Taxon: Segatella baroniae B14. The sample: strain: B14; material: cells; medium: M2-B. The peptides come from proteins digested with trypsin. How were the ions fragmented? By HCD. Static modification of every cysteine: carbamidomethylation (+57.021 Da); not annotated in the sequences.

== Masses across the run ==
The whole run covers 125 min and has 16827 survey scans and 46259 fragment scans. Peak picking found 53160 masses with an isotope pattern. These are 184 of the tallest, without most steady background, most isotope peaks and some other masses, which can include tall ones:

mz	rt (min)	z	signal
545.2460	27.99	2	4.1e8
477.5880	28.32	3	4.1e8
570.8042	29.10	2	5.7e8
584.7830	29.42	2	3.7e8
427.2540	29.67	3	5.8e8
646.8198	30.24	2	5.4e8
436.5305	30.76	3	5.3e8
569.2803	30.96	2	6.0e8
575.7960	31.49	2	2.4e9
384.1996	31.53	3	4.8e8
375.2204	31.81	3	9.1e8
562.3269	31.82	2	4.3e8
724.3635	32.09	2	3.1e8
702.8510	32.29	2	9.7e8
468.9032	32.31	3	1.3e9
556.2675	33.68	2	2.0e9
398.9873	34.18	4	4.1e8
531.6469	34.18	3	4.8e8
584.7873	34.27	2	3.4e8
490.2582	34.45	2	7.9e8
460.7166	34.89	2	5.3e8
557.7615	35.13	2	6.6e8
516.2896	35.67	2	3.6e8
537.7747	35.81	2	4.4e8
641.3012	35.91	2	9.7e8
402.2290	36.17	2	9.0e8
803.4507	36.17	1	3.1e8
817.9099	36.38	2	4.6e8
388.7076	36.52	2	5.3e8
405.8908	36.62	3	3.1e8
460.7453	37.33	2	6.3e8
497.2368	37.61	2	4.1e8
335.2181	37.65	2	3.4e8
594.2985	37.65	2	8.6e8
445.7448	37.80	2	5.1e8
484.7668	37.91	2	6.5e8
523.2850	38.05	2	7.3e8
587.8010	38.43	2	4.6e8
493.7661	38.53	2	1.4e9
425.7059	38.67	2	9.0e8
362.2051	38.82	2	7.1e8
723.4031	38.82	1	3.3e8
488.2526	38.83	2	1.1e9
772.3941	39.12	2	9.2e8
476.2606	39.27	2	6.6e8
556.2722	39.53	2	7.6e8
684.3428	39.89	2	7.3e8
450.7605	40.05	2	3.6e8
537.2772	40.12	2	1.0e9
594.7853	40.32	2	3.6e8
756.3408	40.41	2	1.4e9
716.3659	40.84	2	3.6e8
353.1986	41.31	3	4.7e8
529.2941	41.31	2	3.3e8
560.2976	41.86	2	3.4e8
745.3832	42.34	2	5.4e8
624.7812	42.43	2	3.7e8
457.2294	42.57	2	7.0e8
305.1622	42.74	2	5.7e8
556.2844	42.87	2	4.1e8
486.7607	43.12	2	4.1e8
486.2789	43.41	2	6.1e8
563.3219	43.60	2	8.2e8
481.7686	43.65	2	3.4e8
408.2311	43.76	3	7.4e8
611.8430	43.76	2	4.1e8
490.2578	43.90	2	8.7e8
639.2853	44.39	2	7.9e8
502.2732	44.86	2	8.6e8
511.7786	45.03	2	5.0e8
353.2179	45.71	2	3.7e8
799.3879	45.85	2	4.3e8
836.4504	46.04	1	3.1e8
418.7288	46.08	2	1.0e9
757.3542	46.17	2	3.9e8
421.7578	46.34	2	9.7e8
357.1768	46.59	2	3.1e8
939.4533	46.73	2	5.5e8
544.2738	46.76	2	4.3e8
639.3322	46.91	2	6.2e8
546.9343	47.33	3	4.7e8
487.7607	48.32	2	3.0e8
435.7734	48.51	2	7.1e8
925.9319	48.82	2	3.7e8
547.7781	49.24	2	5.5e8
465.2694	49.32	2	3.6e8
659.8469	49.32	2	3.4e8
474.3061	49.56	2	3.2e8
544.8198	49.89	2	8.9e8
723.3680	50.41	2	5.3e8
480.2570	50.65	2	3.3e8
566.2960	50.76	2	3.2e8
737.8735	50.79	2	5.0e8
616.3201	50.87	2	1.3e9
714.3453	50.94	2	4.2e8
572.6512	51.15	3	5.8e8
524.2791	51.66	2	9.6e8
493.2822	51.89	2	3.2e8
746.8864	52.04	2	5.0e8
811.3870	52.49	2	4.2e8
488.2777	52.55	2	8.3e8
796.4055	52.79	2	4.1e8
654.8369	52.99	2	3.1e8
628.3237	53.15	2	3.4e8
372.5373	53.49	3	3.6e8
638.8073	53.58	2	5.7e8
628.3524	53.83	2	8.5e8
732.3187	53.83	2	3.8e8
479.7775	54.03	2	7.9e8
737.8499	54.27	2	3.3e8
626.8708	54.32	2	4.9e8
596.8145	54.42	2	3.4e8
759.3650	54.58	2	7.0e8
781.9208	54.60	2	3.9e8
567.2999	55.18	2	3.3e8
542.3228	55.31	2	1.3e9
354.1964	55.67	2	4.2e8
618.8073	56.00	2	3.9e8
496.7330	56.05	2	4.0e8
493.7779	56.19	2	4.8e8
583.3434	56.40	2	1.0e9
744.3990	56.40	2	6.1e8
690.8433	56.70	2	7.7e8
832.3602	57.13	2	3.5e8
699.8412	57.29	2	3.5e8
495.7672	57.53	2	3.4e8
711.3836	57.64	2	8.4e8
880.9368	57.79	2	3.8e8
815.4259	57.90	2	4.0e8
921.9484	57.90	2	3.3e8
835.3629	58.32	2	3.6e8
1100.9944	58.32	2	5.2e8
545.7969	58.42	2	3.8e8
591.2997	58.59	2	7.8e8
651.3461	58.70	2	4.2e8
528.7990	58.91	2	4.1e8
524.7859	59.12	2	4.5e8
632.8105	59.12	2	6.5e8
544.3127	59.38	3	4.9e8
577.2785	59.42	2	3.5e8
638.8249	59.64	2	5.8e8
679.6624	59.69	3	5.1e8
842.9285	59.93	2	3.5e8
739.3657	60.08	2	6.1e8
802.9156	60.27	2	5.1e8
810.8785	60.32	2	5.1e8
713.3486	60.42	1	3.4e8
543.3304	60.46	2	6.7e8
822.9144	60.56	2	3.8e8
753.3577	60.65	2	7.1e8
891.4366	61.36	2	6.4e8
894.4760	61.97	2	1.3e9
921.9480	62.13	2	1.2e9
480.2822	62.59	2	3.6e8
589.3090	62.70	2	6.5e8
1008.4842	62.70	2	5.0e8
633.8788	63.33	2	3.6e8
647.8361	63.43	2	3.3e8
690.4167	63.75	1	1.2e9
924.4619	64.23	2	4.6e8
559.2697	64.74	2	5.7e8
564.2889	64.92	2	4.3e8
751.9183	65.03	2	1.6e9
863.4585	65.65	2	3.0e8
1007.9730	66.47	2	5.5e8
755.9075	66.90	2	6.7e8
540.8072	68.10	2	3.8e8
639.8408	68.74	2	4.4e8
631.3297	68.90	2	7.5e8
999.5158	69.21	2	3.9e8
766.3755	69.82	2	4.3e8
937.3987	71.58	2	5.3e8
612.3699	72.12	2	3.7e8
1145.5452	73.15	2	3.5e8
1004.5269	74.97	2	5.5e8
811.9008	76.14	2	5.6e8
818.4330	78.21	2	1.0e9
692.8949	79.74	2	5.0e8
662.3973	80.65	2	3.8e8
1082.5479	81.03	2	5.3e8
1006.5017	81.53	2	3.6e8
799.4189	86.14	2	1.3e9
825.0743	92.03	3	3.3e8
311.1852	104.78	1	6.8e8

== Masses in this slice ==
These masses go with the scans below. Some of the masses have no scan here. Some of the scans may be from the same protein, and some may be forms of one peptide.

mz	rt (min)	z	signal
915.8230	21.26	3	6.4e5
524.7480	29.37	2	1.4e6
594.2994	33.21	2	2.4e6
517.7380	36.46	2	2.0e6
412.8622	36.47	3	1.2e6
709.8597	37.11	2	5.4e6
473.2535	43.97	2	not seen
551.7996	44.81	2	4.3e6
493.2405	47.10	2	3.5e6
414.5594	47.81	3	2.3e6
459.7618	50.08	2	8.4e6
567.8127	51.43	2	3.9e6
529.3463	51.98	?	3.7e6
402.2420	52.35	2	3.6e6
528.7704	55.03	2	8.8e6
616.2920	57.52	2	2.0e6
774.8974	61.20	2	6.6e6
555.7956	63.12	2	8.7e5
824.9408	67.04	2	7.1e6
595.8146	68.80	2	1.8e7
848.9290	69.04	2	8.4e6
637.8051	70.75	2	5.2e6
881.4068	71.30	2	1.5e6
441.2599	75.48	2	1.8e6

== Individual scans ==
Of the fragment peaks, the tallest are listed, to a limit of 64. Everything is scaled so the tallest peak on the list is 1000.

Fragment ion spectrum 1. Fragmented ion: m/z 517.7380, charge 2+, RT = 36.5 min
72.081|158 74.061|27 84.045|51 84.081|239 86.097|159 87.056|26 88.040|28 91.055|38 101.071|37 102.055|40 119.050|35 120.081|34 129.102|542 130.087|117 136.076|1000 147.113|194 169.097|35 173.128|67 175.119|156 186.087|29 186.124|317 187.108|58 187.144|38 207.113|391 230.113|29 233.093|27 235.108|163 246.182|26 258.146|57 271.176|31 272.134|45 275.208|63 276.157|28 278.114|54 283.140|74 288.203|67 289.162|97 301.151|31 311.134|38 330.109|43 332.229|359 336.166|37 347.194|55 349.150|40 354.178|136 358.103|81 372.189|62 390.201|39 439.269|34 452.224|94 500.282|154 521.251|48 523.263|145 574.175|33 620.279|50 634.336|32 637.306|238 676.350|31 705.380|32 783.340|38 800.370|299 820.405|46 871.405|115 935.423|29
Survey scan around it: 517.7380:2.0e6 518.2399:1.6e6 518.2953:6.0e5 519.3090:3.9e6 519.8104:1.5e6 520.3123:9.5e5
Potential peptides:
1. YAYNAYNR, 0.99
Protein: TonB-dependent receptor, plug (PBR_0581, D8DXS4, Segatella baroniae)
What each peak is:
Imm-Y 136.076
a2 207.113
y6 800.370
y5 637.306
b2 235.108
y1 175.119
y4 523.263
y7 871.405
y2 289.162
y3 452.224
int. YN 278.114
y5-NH3 620.279
y2-NH3 272.134
int. AYN 349.150
y6-NH3 783.340
int. NA 186.087
Imm-N 87.056

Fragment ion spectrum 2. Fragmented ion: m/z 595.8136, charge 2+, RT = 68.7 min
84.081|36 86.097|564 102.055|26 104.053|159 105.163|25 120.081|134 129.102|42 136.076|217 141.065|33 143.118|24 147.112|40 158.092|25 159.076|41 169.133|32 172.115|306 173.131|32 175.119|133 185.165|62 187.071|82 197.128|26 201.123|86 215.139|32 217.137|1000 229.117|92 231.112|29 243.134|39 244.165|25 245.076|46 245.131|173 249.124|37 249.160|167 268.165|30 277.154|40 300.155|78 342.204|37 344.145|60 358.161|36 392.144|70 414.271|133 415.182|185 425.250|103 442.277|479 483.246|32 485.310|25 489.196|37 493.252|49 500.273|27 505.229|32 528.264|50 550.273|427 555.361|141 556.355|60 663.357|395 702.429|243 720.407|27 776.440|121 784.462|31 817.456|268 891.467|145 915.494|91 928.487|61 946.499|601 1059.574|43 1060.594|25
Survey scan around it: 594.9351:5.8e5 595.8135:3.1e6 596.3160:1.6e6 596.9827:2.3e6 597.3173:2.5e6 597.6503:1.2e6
Potential peptides:
1. MIEDFIPVAR, 0.99
Protein: L-fucose isomerase-like protein (PBR_0769, D8DSY3, Segatella baroniae)
What each peak is:
a2 217.137
y8 946.499
Imm-L/I 86.097
y4 442.277
y7 817.456
y6 702.429
b2 245.131
Imm-M 104.053
y5 555.361
Imm-F 120.081
y1 175.119
y4-NH3 425.250
int. EDF 392.144
y8-H2O 928.487
int. ED 245.076
y9 1059.574
int. IE 243.134
b4 489.196
int. IED 358.161
int. IE-CO 215.139
int. IEDF 505.229
int. PV-CO 169.133
int. PVA 268.165
int. PV 197.128
Imm-E 102.055
y1-NH3 158.092

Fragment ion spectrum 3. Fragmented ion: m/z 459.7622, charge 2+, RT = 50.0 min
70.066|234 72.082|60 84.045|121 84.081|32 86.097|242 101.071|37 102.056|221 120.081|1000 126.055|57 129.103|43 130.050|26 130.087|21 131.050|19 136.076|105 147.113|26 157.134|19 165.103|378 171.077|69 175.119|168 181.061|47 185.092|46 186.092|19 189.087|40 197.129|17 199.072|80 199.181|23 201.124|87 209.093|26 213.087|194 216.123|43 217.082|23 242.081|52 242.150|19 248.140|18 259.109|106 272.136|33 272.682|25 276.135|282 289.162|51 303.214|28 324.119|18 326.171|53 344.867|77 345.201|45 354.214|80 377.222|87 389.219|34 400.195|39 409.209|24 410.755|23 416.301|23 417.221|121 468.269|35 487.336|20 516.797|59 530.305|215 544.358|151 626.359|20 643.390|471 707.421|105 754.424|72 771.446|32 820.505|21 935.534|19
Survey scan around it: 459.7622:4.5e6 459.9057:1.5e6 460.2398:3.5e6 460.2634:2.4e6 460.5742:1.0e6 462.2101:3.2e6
Potential peptides:
1. FQLIQNR, 0.99
Protein: L-fucose isomerase-like protein (PBR_0769, D8DSY3, Segatella baroniae)
What each peak is:
Imm-F 120.081
y5 643.390
b2 276.135
Imm-L/I 86.097
y4 530.305
y1 175.119
Imm-Q-NH3 84.045
y3 417.221
b2-NH3 259.109
y6-NH3 754.424
y2 289.162
y3-NH3 400.195
Imm-Q 101.071
b3 389.219
y2-NH3 272.136
y6 771.446
y5-NH3 626.359
int. QL 242.150
a2 248.140
Likely interfering peptide: ESEPDIYGAIKR [z=3] - b2 217.082, y2 303.214, y3 416.301, y4 487.336, y5 544.358, y6 707.421, y7 820.505, y8 935.534

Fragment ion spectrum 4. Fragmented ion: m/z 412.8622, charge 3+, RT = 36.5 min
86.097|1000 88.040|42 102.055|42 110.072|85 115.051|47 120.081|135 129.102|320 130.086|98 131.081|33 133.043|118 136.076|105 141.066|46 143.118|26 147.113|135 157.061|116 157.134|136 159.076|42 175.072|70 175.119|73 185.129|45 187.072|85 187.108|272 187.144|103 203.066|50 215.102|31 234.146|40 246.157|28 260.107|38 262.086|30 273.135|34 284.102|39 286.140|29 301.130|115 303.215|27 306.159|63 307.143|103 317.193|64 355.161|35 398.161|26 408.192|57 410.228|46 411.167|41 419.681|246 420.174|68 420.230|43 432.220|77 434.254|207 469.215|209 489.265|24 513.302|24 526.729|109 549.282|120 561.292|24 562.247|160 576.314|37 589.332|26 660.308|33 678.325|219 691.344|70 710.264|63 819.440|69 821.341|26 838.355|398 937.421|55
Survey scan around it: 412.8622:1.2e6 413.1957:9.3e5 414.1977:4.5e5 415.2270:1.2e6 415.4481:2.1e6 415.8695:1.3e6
Potential peptides:
1. IADVCEDMRK, 0.99
Protein: L-fucose isomerase-like protein (PBR_0769, D8DSY3, Segatella baroniae)
What each peak is:
Imm-L/I 86.097
y6 838.355
y1-H2O 129.102
int. DV-CO 187.108
y6++ 419.681
y5 678.325
y7++ 469.215
y3 434.254
y9++ 562.247
a2 157.134
y1 147.113
y4 549.282
Imm-C(cam) 133.043
y8++ 526.729
y1-NH3 130.086
int. AD 187.072
y7 937.421
b2 185.129
Imm-E 102.055
Imm-D 88.040
int. AD-CO 159.076
y6-NH3++ 411.167
int. VC 260.107
y5-H2O 660.308
int. DV 215.102
int. ADV 286.140
y2 303.215

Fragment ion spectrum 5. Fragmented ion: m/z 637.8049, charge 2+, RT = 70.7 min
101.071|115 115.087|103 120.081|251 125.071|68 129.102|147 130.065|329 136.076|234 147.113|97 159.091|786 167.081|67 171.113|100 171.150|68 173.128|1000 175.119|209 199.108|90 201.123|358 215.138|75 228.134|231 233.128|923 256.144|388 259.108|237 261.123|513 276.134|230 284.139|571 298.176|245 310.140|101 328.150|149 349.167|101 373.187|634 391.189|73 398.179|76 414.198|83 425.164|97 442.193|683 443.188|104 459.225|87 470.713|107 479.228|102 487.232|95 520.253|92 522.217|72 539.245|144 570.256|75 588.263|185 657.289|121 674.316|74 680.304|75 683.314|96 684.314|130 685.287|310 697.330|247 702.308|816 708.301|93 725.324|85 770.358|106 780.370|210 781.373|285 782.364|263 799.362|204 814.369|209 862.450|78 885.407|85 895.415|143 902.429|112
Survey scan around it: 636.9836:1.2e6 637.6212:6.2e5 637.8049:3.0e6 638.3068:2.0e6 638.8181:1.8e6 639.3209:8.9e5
Potential peptides:
1. SLPYPTENPWA, 0.99
Protein: L-fucose isomerase-like protein (PBR_0769, D8DSY3, Segatella baroniae)
What each peak is:
a2 173.128
int. PYPTEN 702.308
Imm-W 159.091
int. PTEN 442.193
y3 373.187
b2 201.123
b3 298.176
Imm-Y 136.076
y2 276.134
y7 814.369
int. PYPTE 588.263
int. PTE 328.150
int. PTENP 539.245
b8 902.429
int. PTE-H2O 310.140
y4 487.232
int. PYPT 459.225
int. PTENPW 725.324
int. NPW 398.179

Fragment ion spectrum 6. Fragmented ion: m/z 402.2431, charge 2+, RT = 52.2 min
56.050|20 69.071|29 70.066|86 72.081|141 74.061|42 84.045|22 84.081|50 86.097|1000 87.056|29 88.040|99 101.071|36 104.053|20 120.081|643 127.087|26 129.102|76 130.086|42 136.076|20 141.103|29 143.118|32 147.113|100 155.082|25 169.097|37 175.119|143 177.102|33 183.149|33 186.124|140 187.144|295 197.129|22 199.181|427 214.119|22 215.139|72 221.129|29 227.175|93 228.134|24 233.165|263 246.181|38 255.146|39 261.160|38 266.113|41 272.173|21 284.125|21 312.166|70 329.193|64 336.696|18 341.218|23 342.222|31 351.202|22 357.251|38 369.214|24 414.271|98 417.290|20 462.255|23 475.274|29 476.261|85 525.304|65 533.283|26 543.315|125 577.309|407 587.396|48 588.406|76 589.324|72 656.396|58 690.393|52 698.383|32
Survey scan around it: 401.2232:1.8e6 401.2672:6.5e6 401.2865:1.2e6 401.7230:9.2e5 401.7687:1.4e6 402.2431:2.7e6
Potential peptides:
1. IITFGPR, 0.99
Protein: L-fucose isomerase-like protein (PBR_0769, D8DSY3, Segatella baroniae)
What each peak is:
Imm-L/I 86.097
Imm-F 120.081
a2 199.181
y5 577.309
int. IT-CO 187.144
y1 175.119
b2 227.175
Imm-P 70.066
y4 476.261
int. IT 215.139
y3-NH3 312.166
y3 329.193
y6 690.393
Imm-T 74.061
y2-NH3 255.146
int. GP-CO 127.087
int. GP 155.082
int. IT-H2O 197.129
y2 272.173
y6-H2O++ 336.696

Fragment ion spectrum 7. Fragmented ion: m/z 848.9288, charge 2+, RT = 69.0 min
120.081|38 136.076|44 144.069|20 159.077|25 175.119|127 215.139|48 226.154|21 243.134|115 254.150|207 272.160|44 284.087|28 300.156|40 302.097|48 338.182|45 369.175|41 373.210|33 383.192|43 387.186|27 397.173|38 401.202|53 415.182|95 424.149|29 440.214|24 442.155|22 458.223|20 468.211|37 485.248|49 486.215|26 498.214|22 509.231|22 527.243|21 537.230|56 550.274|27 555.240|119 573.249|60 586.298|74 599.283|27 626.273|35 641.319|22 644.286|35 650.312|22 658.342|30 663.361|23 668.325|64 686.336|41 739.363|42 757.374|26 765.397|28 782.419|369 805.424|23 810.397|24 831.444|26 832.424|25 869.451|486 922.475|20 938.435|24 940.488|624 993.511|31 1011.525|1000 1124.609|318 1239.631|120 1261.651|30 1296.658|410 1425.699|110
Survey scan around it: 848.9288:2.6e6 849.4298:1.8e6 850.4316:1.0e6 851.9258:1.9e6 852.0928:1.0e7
Potential peptides:
1. GTLEGDIAASPVTFYR, 0.99
Protein: L-fucose isomerase-like protein (PBR_0769, D8DSY3, Segatella baroniae)
What each peak is:
y9 1011.525
y8 940.488
y7 869.451
y12 1296.658
y6 782.419
y10 1124.609
b3-H2O 254.150
y1 175.119
y11 1239.631
b6-H2O 555.240
int. LE 243.134
y13 1425.699
int. LEGD 415.182
y4 586.298
b7-H2O 668.325
b6 573.249
b4 401.202
y3 485.248
int. EGD 302.097
int. TL 215.139
y2 338.182
Imm-Y 136.076
b3 272.160
b4-H2O 383.192
b8-H2O 739.363
b7 686.336
int. LEG 300.156
Imm-F 120.081
a4 373.210
y9-H2O 993.511
a7 658.342
int. EGD-H2O 284.087
y6-NH3 765.397
b8 757.374
b2 159.077
b5-H2O 440.214
b9-H2O 810.397
y8-H2O 922.475
b5 458.223

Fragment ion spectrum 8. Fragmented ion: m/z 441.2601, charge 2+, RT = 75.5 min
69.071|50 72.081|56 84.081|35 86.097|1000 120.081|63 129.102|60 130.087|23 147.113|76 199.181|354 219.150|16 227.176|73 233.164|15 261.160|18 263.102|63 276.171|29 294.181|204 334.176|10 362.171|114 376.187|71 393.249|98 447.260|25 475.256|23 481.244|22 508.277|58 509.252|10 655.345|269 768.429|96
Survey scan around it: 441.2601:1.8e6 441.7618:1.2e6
Potential peptides:
1. ILFDVFK, 0.99
Protein: L-fucose isomerase-like protein (PBR_0769, D8DSY3, Segatella baroniae)
What each peak is:
Imm-L/I 86.097
a2 199.181
y5 655.345
y2 294.181
int. FDV 362.171
y3 393.249
y6 768.429
y1 147.113
b2 227.176
int. LFD 376.187
int. FD 263.102
Imm-F 120.081
y1-H2O 129.102
y4 508.277
Imm-V 72.081
Imm-K-NH3 84.081
y2-H2O 276.171
int. LFDV 475.256
y1-NH3 130.087
int. LF 261.160
int. LF-CO 233.164

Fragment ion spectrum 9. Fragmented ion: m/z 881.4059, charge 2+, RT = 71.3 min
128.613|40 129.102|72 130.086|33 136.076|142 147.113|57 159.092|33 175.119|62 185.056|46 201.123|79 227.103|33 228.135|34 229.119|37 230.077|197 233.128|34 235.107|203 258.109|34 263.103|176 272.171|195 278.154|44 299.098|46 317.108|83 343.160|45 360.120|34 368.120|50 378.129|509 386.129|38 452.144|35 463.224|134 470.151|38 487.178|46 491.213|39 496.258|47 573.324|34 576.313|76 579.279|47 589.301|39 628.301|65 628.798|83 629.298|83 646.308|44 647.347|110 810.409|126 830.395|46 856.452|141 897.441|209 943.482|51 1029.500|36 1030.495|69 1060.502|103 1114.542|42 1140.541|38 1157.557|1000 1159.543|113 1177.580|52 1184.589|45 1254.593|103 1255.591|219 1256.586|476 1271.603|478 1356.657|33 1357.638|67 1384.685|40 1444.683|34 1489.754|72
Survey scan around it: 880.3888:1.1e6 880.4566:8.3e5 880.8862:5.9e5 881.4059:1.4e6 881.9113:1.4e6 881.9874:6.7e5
Potential peptides:
1. DFDINPYSYAINSSR, 0.99
Protein: TonB-dependent receptor, plug (PBR_0581, D8DXS4, Segatella baroniae)
What each peak is:
y10 1157.557
b3 378.129
y11 1271.603
y8 897.441
a2 235.107
b2 263.103
Imm-Y 136.076
y4 463.224
y7 810.409
y6 647.347
y9 1060.502
int. DI-CO 201.123
y5 576.313
y1 175.119
y10++ 579.279
int. DIN 343.160
y12 1384.685
b4 491.213
y10-NH3 1140.541
int. DI 229.119
int. IN 228.135
b3-H2O 360.120

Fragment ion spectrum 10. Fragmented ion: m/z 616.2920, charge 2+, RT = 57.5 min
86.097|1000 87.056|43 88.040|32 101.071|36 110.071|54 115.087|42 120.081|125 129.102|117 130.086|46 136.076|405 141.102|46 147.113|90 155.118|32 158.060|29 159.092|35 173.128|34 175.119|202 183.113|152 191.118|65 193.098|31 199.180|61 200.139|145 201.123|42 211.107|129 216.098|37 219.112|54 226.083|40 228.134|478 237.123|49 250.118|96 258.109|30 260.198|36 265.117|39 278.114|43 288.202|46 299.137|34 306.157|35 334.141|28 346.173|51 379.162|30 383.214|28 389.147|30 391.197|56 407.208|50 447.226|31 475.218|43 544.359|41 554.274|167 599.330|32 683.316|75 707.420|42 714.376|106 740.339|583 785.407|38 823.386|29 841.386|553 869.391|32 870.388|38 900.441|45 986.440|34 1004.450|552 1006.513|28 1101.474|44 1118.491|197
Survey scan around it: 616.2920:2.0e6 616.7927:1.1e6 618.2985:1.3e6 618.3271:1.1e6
Potential peptides:
1. INYTGEFTMR, 0.99
Protein: TonB-dependent receptor, plug (PBR_0581, D8DXS4, Segatella baroniae)
What each peak is:
Imm-L/I 86.097
y6 740.339
y7 841.386
y8 1004.450
b2 228.134
Imm-Y 136.076
y1 175.119
y9 1118.491
y4 554.274
a2 200.139
b2-NH3 211.107
Imm-F 120.081
int. NY-CO 250.118
y5 683.316
b3 391.197
y3 407.208
int. YT-CO 237.123
y9-NH3 1101.474
Imm-N 87.056
int. NY 278.114
b4-NH3 475.218
int. YT 265.117
y2 306.157
y8-H2O 986.440
int. NYT 379.162
int. GEF 334.141

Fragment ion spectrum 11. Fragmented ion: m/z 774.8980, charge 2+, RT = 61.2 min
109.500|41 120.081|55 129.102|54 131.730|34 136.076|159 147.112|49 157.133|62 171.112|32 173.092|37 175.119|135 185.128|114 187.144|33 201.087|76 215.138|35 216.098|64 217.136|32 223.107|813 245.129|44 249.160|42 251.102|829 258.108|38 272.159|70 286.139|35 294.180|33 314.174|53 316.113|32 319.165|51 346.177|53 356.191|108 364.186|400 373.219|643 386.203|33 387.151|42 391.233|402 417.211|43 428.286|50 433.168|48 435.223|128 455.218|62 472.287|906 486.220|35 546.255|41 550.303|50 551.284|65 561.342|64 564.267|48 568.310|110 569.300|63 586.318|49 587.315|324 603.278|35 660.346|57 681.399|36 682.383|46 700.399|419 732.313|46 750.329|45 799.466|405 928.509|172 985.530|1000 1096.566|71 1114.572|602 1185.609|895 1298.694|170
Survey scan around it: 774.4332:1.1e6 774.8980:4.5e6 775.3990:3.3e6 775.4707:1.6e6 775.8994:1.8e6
Potential peptides:
1. SYIAEGEVLDVPTR, 0.99
Protein: L-fucose isomerase-like protein (PBR_0769, D8DSY3, Segatella baroniae)
What each peak is:
y9 985.530
y4 472.287
y11 1185.609
b2 251.102
a2 223.107
y3 373.219
y10 1114.572
y6 700.399
y7 799.466
y7-H2O++ 391.233
b3 364.186
y5 587.315
y8 928.509
y12 1298.694
Imm-Y 136.076
y1 175.119
b4 435.223
int. IA 185.128
y3-NH3 356.191
int. AE 201.087
y10-H2O 1096.566
y5-H2O 569.300
int. IA-CO 157.133
b3-H2O 346.177
b5 564.267
y6-H2O 682.383
b7-H2O 732.313
b7 750.329
b4-H2O 417.211
int. AEGE 387.151
b5-H2O 546.255
int. AEG 258.108
int. AE-CO 173.092
b6-H2O 603.278
int. GEV 286.139
int. EGE 316.113

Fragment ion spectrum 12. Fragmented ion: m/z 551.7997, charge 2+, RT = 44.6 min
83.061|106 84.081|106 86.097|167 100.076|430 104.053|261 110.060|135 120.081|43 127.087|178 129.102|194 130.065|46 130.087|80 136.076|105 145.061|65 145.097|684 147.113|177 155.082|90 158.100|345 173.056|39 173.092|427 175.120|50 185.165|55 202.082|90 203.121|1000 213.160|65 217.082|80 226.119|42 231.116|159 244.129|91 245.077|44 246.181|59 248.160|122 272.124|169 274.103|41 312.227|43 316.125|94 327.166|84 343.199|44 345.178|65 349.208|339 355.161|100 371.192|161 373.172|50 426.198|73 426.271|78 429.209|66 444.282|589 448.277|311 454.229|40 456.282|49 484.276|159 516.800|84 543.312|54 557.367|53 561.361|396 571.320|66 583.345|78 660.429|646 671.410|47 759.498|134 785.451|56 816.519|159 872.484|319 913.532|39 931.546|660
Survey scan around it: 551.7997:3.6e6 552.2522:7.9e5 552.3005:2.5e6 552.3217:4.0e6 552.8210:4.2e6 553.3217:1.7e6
Potential peptides:
1. MVSNNIPTVK, 0.99
Protein: L-fucose isomerase-like protein (PBR_0769, D8DSY3, Segatella baroniae)
What each peak is:
a2 203.121
y4 444.282
y8 872.484
Imm-M 104.053
y1-H2O 129.102
y1 147.113
Imm-L/I 86.097
b2 231.116
Imm-K-NH3 84.081
int. SNN 316.125
y1-NH3 130.087
y4-H2O 426.271
int. SNNI 429.209
y2 246.181
y7 785.451
y5 557.367
y6 671.410

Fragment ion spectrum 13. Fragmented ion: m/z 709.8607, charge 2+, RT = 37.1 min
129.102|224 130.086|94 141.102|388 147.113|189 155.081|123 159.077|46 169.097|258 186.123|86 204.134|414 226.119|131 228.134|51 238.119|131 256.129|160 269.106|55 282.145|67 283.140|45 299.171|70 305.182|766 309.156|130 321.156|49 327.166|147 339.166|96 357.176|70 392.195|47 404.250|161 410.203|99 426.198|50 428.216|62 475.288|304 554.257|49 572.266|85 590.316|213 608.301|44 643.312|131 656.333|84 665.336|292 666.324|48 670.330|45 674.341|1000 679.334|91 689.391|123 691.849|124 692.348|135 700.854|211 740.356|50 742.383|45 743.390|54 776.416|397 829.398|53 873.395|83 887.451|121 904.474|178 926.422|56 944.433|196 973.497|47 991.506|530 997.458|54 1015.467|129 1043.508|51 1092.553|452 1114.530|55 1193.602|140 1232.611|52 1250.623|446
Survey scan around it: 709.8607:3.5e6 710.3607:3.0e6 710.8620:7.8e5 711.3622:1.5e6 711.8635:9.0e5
Potential peptides:
1. APGTTSQSVDAVTGK, 0.99
Protein: TonB-dependent receptor, plug (PBR_0581, D8DXS4, Segatella baroniae)
What each peak is:
y14++ 674.341
y3 305.182
y10 991.506
y11 1092.553
y13 1250.623
y2 204.134
y8 776.416
a2 141.102
y5 475.288
y14-H2O++ 665.336
b2 169.097
y1-H2O 129.102
y6 590.316
p-H2O++ 700.854
b10 944.433
y1 147.113
y9 904.474
y4 404.250
int. PGT 256.129
b4 327.166
y12 1193.602
int. PGT-H2O 238.119
b3 226.119
b4-H2O 309.156
b11 1015.467
int. PG 155.081
y9-NH3 887.451
b5-H2O 410.203
y1-NH3 130.086
y2-H2O 186.123
int. PGTTSQ 572.266
a4 299.171
int. PGTT 357.176
b5 428.216
b10-H2O 926.422
b12 1114.530
b11-H2O 997.458
b9 829.398
y13-H2O 1232.611
y10-H2O 973.497
int. GT 159.077

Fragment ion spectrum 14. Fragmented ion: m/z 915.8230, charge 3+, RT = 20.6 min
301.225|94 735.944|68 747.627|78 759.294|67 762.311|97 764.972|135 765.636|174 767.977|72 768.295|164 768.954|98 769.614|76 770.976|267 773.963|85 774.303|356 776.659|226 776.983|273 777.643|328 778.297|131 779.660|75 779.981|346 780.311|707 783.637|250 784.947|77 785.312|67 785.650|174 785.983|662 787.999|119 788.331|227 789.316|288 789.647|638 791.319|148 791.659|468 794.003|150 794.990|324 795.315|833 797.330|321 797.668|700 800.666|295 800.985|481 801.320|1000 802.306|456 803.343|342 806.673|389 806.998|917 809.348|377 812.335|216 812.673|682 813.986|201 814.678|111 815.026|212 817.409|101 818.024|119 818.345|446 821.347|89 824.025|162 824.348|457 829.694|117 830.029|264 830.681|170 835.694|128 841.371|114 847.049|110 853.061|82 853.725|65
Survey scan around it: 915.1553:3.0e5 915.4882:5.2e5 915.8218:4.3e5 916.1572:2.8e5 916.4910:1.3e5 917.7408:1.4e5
Potential peptides: none found

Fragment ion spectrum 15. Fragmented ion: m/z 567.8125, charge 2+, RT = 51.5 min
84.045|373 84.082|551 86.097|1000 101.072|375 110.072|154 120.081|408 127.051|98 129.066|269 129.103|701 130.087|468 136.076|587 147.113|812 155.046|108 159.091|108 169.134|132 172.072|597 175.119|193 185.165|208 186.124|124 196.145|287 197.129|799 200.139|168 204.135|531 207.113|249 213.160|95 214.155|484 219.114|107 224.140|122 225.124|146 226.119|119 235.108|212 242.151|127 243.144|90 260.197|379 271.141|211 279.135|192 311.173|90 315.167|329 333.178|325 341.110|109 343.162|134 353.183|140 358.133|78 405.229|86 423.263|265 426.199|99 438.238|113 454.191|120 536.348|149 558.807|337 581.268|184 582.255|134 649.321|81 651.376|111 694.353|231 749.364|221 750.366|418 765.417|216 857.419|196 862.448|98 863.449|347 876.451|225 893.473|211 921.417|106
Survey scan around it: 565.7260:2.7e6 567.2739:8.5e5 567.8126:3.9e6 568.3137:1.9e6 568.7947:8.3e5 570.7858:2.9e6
Potential peptides:
1. QIQNDLYLK, 0.99
Protein: TonB-dependent receptor, plug (PBR_0581, D8DXS4, Segatella baroniae)
What each peak is:
Imm-L/I 86.097
y1 147.113
y1-H2O 129.103
Imm-Y 136.076
Imm-K-NH3 84.082
a2 214.155
y1-NH3 130.087
y2 260.197
a1 101.072
Imm-Q-NH3 84.045
p-H2O++ 558.807
y3 423.263
b6-H2O 694.353
y7-NH3 876.451
y6 765.417
y7 893.473
b7-H2O 857.419
b5-H2O 581.268
y4 536.348
b2-NH3 225.124
b3-NH3 353.183
int. NDL 343.162
b5-NH3 582.255
b2 242.151
b2-H2O 224.140
y7-H2O++ 438.238
y5 651.376
Likely interfering peptide: GNVLTQDMVR [z=2] - b2 172.072, y1 175.119, b3 271.141, y3 405.229, y6 749.364, y7 862.448

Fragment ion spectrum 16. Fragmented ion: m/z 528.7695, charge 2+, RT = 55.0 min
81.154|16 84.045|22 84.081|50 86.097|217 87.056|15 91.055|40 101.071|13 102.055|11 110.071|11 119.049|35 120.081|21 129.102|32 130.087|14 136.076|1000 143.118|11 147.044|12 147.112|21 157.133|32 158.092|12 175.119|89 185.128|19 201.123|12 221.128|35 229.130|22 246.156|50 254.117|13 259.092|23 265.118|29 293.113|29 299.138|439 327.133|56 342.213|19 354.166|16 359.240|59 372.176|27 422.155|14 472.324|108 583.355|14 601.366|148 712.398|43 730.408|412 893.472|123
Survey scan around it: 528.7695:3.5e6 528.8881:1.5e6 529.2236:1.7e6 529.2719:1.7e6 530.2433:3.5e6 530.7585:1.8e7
Potential peptides:
1. YYEELLAR, 0.99
Protein: L-fucose isomerase-like protein (PBR_0769, D8DSY3, Segatella baroniae)
What each peak is:
Imm-Y 136.076
a2 299.138
y6 730.408
Imm-L/I 86.097
y5 601.366
y7 893.472
y4 472.324
y1 175.119
y3 359.240
b2 327.133
y2 246.156
y6-H2O 712.398
int. LA-CO 157.133
int. YE 293.113
int. YE-CO 265.118
int. EEL 372.176
int. EE 259.092
Imm-E-H2O 84.045
y2-NH3 229.130
y3-NH3 342.213
int. LA 185.128
int. EEL-H2O 354.166
int. YEE 422.155
y5-H2O 583.355
y1-NH3 158.092
Imm-E 102.055

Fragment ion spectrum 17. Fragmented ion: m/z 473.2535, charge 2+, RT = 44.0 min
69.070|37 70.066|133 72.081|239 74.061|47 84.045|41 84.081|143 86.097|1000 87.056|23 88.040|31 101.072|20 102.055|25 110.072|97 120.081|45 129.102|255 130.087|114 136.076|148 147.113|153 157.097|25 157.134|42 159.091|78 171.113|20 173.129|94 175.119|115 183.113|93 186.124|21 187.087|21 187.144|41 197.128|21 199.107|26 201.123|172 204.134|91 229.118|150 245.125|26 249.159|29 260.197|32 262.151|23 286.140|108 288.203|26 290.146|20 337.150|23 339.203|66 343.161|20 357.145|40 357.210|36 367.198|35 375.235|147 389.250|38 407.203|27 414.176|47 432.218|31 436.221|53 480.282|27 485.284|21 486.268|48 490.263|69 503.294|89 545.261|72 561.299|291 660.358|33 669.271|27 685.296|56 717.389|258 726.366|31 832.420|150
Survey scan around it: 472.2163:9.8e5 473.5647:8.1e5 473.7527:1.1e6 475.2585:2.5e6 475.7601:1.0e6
Potential peptides:
1. IDGVADISR, 0.99
Protein: TonB-dependent receptor, plug (PBR_0581, D8DXS4, Segatella baroniae)
What each peak is:
Imm-L/I 86.097
y5 561.299
y7 717.389
int. GV-CO 129.102
Imm-V 72.081
a2 201.123
y8 832.420
b2 229.118
y3 375.235
y1 175.119
b3 286.140
y4 490.263
b4-H2O 367.198
Imm-D 88.040
y2-NH3 245.125
int. GV 157.097
y2 262.151
int. VA 171.113
int. DGVA 343.161

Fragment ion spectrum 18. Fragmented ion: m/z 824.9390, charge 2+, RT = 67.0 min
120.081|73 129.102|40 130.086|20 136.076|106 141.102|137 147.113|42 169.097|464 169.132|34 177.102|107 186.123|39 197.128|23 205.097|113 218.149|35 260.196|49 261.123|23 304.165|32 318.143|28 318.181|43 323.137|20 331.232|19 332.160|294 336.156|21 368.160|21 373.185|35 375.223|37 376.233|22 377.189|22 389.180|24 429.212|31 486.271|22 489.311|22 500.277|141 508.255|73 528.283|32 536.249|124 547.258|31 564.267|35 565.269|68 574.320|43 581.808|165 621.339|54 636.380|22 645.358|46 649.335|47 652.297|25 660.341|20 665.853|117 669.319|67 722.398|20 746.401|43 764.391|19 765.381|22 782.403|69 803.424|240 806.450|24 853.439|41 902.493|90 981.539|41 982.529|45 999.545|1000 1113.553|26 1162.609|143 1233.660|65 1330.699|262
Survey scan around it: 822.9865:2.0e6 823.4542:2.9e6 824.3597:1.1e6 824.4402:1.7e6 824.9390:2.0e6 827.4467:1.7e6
Potential peptides:
1. GFIPAYPVGTANEIAK picked at isotope +1, 0.99
Protein: L-fucose isomerase-like protein (PBR_0769, D8DSY3, Segatella baroniae)
What each peak is:
y10 999.545
int. PA 169.097
int. PAY 332.160
y13 1330.699
y8 803.424
y11++ 581.808
y11 1162.609
y10++ 500.277
int. PA-CO 141.102
y13++ 665.853
b2 205.097
a2 177.102
Imm-Y 136.076
Imm-F 120.081
a6 621.339
b6 649.335
y6 645.358
b3 318.181
y5 574.320
y1 147.113
y10-H2O 981.539
y1-H2O 129.102
y2 218.149
int. PV-CO 169.132
int. PAYPV 528.283
int. PAYP 429.212
int. PV 197.128
int. YP 261.123
b5 486.271
y14++ 722.398
y1-NH3 130.086
y3 331.232

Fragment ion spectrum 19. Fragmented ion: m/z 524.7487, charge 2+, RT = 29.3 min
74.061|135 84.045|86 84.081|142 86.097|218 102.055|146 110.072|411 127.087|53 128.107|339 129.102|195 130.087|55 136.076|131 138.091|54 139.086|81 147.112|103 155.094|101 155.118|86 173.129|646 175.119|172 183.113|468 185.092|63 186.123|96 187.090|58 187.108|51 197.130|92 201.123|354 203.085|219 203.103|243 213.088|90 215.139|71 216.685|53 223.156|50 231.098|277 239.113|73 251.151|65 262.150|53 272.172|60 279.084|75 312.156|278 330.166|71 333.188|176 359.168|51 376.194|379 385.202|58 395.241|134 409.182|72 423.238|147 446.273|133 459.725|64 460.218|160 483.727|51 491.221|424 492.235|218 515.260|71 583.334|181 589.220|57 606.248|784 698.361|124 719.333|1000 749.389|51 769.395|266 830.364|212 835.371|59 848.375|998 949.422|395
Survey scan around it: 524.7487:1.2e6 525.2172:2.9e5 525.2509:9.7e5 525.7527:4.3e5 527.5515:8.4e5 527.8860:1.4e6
Potential peptides:
1. VTELDDNSR, 0.99
Protein: TonB-dependent receptor, plug (PBR_0581, D8DXS4, Segatella baroniae)
What each peak is:
y6 719.333
y7 848.375
y5 606.248
a2 173.129
b2-H2O 183.113
y4 491.221
y8 949.422
y3 376.194
b2 201.123
b3-H2O 312.156
int. TE 231.098
int. TE-CO 203.103
Imm-L/I 86.097
y7-H2O 830.364
y1 175.119
Imm-E 102.055
Imm-T 74.061
int. TE-H2O 213.088
Imm-E-H2O 84.045
b3 330.166
y5-NH3 589.220
y2 262.150
y3-NH3 359.168

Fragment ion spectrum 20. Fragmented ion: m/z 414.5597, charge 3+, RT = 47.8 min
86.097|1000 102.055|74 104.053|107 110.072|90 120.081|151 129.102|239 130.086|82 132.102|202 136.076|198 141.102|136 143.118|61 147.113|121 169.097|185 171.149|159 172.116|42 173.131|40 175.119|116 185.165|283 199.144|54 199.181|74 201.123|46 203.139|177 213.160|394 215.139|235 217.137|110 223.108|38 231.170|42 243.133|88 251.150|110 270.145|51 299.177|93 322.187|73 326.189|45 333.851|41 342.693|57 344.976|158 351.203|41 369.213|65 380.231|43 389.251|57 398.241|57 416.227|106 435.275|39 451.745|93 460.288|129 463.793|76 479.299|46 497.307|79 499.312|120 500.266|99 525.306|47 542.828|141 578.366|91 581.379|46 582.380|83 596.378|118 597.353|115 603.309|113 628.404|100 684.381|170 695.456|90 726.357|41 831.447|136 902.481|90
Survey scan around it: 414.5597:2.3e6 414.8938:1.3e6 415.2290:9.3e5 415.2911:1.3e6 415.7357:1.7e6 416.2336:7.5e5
Potential peptides:
1. IEPAFSHATLR, 0.99
Protein: TonB-dependent receptor, plug (PBR_0581, D8DXS4, Segatella baroniae)
What each peak is:
Imm-L/I 86.097
a2 215.139
y6 684.381
Imm-F 120.081
y7 831.447
y4 460.288
y1 175.119
y5 597.353
y7++ 416.227
y9++ 500.266
y8++ 451.745
y5++ 299.177
y8 902.481
Imm-H 110.072
b2 243.133
Imm-E 102.055
y6++ 342.693
y3 389.251
y9+++ 333.851

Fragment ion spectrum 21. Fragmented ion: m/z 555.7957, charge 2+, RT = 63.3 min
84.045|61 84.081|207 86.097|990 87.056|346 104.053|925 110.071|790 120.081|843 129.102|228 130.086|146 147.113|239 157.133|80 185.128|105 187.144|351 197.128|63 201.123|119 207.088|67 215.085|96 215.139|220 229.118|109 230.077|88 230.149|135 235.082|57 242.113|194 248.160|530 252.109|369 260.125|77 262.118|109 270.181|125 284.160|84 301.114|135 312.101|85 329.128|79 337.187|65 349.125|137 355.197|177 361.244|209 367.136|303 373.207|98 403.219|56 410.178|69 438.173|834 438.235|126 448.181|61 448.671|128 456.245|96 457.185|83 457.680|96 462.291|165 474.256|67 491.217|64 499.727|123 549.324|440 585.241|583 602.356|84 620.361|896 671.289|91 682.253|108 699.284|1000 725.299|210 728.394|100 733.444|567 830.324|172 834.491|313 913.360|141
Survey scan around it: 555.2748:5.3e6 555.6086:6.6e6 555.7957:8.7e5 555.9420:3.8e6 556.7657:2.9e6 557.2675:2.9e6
Potential peptides:
1. VELSLMGAYK, 0.30
2. something else, 0.70
Protein: TonB-dependent receptor, plug (PBR_0581, D8DXS4, Segatella baroniae), if the peptide is right
What each peak is:
Imm-L/I 86.097
Imm-M 104.053
y1 147.113
y1-H2O 129.102
Imm-K-NH3 84.081
y1-NH3 130.086
y4 438.235
a2 201.123
b2 229.118
Imm-E-H2O 84.045
Likely interfering peptide: HNDAFNMTLASTLTK [z=3] - y2 248.160, b2 252.109, y3 361.244, b3 367.136, b4 438.173, y4 462.291, y5 549.324, b5 585.241, y6 620.361, b6 699.284, y7 733.444, b7 830.324, y8 834.491

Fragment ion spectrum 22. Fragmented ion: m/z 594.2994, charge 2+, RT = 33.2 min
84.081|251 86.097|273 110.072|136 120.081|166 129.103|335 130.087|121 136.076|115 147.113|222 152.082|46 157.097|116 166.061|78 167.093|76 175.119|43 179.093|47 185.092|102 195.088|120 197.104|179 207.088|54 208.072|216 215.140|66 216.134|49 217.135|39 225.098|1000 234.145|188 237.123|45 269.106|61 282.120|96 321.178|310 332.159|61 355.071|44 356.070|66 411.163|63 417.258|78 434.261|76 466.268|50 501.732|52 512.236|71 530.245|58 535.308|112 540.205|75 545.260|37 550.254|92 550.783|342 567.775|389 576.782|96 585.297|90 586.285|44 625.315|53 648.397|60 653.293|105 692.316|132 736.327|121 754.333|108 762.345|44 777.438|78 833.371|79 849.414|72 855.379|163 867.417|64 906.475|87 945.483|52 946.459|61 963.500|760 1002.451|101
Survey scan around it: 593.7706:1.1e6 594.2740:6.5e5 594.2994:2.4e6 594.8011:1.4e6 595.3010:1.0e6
Potential peptides:
1. SHGEELTISSK, 0.99
Protein: TonB-dependent receptor, plug (PBR_0581, D8DXS4, Segatella baroniae)
What each peak is:
b2 225.098
y9 963.500
y10++ 550.783
y1-H2O 129.103
y3 321.178
Imm-L/I 86.097
Imm-K-NH3 84.081
y1 147.113
y2 234.145
a2 197.104
Imm-H 110.072
b7-H2O 736.327
y1-NH3 130.087
int. HG 195.088
y5 535.308
b7 754.333
b6 653.293
b3 282.120
p-H2O++ 585.297
y8 906.475
y7 777.438
int. HG-CO 167.093
y4 434.261
b5 540.205
b8-H2O 849.414
b10-H2O++ 512.236
int. LT 215.140
b8 867.417
b4 411.163
y6 648.397
b2-H2O 207.088
y9-H2O 945.483
y2-H2O 216.134

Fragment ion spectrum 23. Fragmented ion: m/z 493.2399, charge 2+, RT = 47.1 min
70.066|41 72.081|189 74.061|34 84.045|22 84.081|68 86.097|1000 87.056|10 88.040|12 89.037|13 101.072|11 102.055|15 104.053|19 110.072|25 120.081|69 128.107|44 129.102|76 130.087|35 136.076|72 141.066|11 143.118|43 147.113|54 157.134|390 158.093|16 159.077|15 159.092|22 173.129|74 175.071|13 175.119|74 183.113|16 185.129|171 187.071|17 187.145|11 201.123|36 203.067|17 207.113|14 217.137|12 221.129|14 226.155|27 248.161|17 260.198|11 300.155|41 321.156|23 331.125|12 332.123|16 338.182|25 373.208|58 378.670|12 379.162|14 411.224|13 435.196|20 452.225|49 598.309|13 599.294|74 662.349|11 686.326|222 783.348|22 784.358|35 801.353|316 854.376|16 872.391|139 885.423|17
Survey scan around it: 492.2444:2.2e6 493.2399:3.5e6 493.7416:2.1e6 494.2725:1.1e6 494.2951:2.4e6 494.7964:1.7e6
Potential peptides:
1. LADSFNYR, 0.99
Protein: TonB-dependent receptor, plug (PBR_0581, D8DXS4, Segatella baroniae)
What each peak is:
Imm-L/I 86.097
a2 157.134
y6 801.353
y5 686.326
b2 185.129
y7 872.391
y1 175.119
y4 599.294
Imm-Y 136.076
Imm-F 120.081
y3 452.225
b3 300.155
y2 338.182
y2-NH3 321.156
y6-H2O 783.348
y3-NH3 435.196
int. AD 187.071
int. DS 203.067
y7-H2O 854.376
y1-NH3 158.093
int. AD-CO 159.077
int. DS-CO 175.071
Imm-D 88.040
Imm-N 87.056

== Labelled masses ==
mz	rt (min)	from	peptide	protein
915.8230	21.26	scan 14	no label	-
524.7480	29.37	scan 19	VTELDDNSR	TonB-dependent receptor, plug (D8DXS4)
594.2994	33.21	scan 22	SHGEELTISSK	TonB-dependent receptor, plug (D8DXS4)
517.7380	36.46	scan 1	YAYNAYNR	TonB-dependent receptor, plug (D8DXS4)
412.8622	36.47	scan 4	IADVCEDMRK	L-fucose isomerase-like protein (D8DSY3)
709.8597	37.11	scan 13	APGTTSQSVDAVTGK	TonB-dependent receptor, plug (D8DXS4)
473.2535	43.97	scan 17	IDGVADISR	TonB-dependent receptor, plug (D8DXS4)
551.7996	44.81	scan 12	MVSNNIPTVK	L-fucose isomerase-like protein (D8DSY3)
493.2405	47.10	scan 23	LADSFNYR	TonB-dependent receptor, plug (D8DXS4)
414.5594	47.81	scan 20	IEPAFSHATLR	TonB-dependent receptor, plug (D8DXS4)
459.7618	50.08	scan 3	FQLIQNR	L-fucose isomerase-like protein (D8DSY3)
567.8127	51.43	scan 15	QIQNDLYLK	TonB-dependent receptor, plug (D8DXS4)
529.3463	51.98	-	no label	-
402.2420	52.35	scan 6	IITFGPR	L-fucose isomerase-like protein (D8DSY3)
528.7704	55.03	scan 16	YYEELLAR	L-fucose isomerase-like protein (D8DSY3)
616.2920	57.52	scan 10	INYTGEFTMR	TonB-dependent receptor, plug (D8DXS4)
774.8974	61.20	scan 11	SYIAEGEVLDVPTR	L-fucose isomerase-like protein (D8DSY3)
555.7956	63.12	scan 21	VELSLMGAYK (only a guess)	TonB-dependent receptor, plug (D8DXS4), if the peptide is right
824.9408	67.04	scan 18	GFIPAYPVGTANEIAK picked at isotope +1	L-fucose isomerase-like protein (D8DSY3)
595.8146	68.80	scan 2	MIEDFIPVAR	L-fucose isomerase-like protein (D8DSY3)
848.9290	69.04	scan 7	GTLEGDIAASPVTFYR	L-fucose isomerase-like protein (D8DSY3)
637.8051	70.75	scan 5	SLPYPTENPWA	L-fucose isomerase-like protein (D8DSY3)
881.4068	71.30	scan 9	DFDINPYSYAINSSR	TonB-dependent receptor, plug (D8DXS4)
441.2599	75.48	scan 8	ILFDVFK	L-fucose isomerase-like protein (D8DSY3)

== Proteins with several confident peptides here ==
- Scans 1, 9, 10, 13, 15, 17, 19, 20, 22 and 23: 10 peptides of TonB-dependent receptor, plug (PBR_0581, D8DXS4, Segatella baroniae). These scans cover residues 123-131, 248-257, 416-430, 434-448, 704-714, 819-829, 851-859, 959-966 and 1000-1016 of its 1098 residues. Scan 21 may belong here too.
- Scans 2, 3, 4, 5, 6, 7, 8, 11, 12, 16 and 18: 11 peptides of L-fucose isomerase-like protein (PBR_0769, D8DSY3, Segatella baroniae). These scans cover residues 1-10, 130-155, 165-171, 213-222, 229-236, 366-372, 385-400, 411-424, 464-470 and 484-494 of its 494 residues.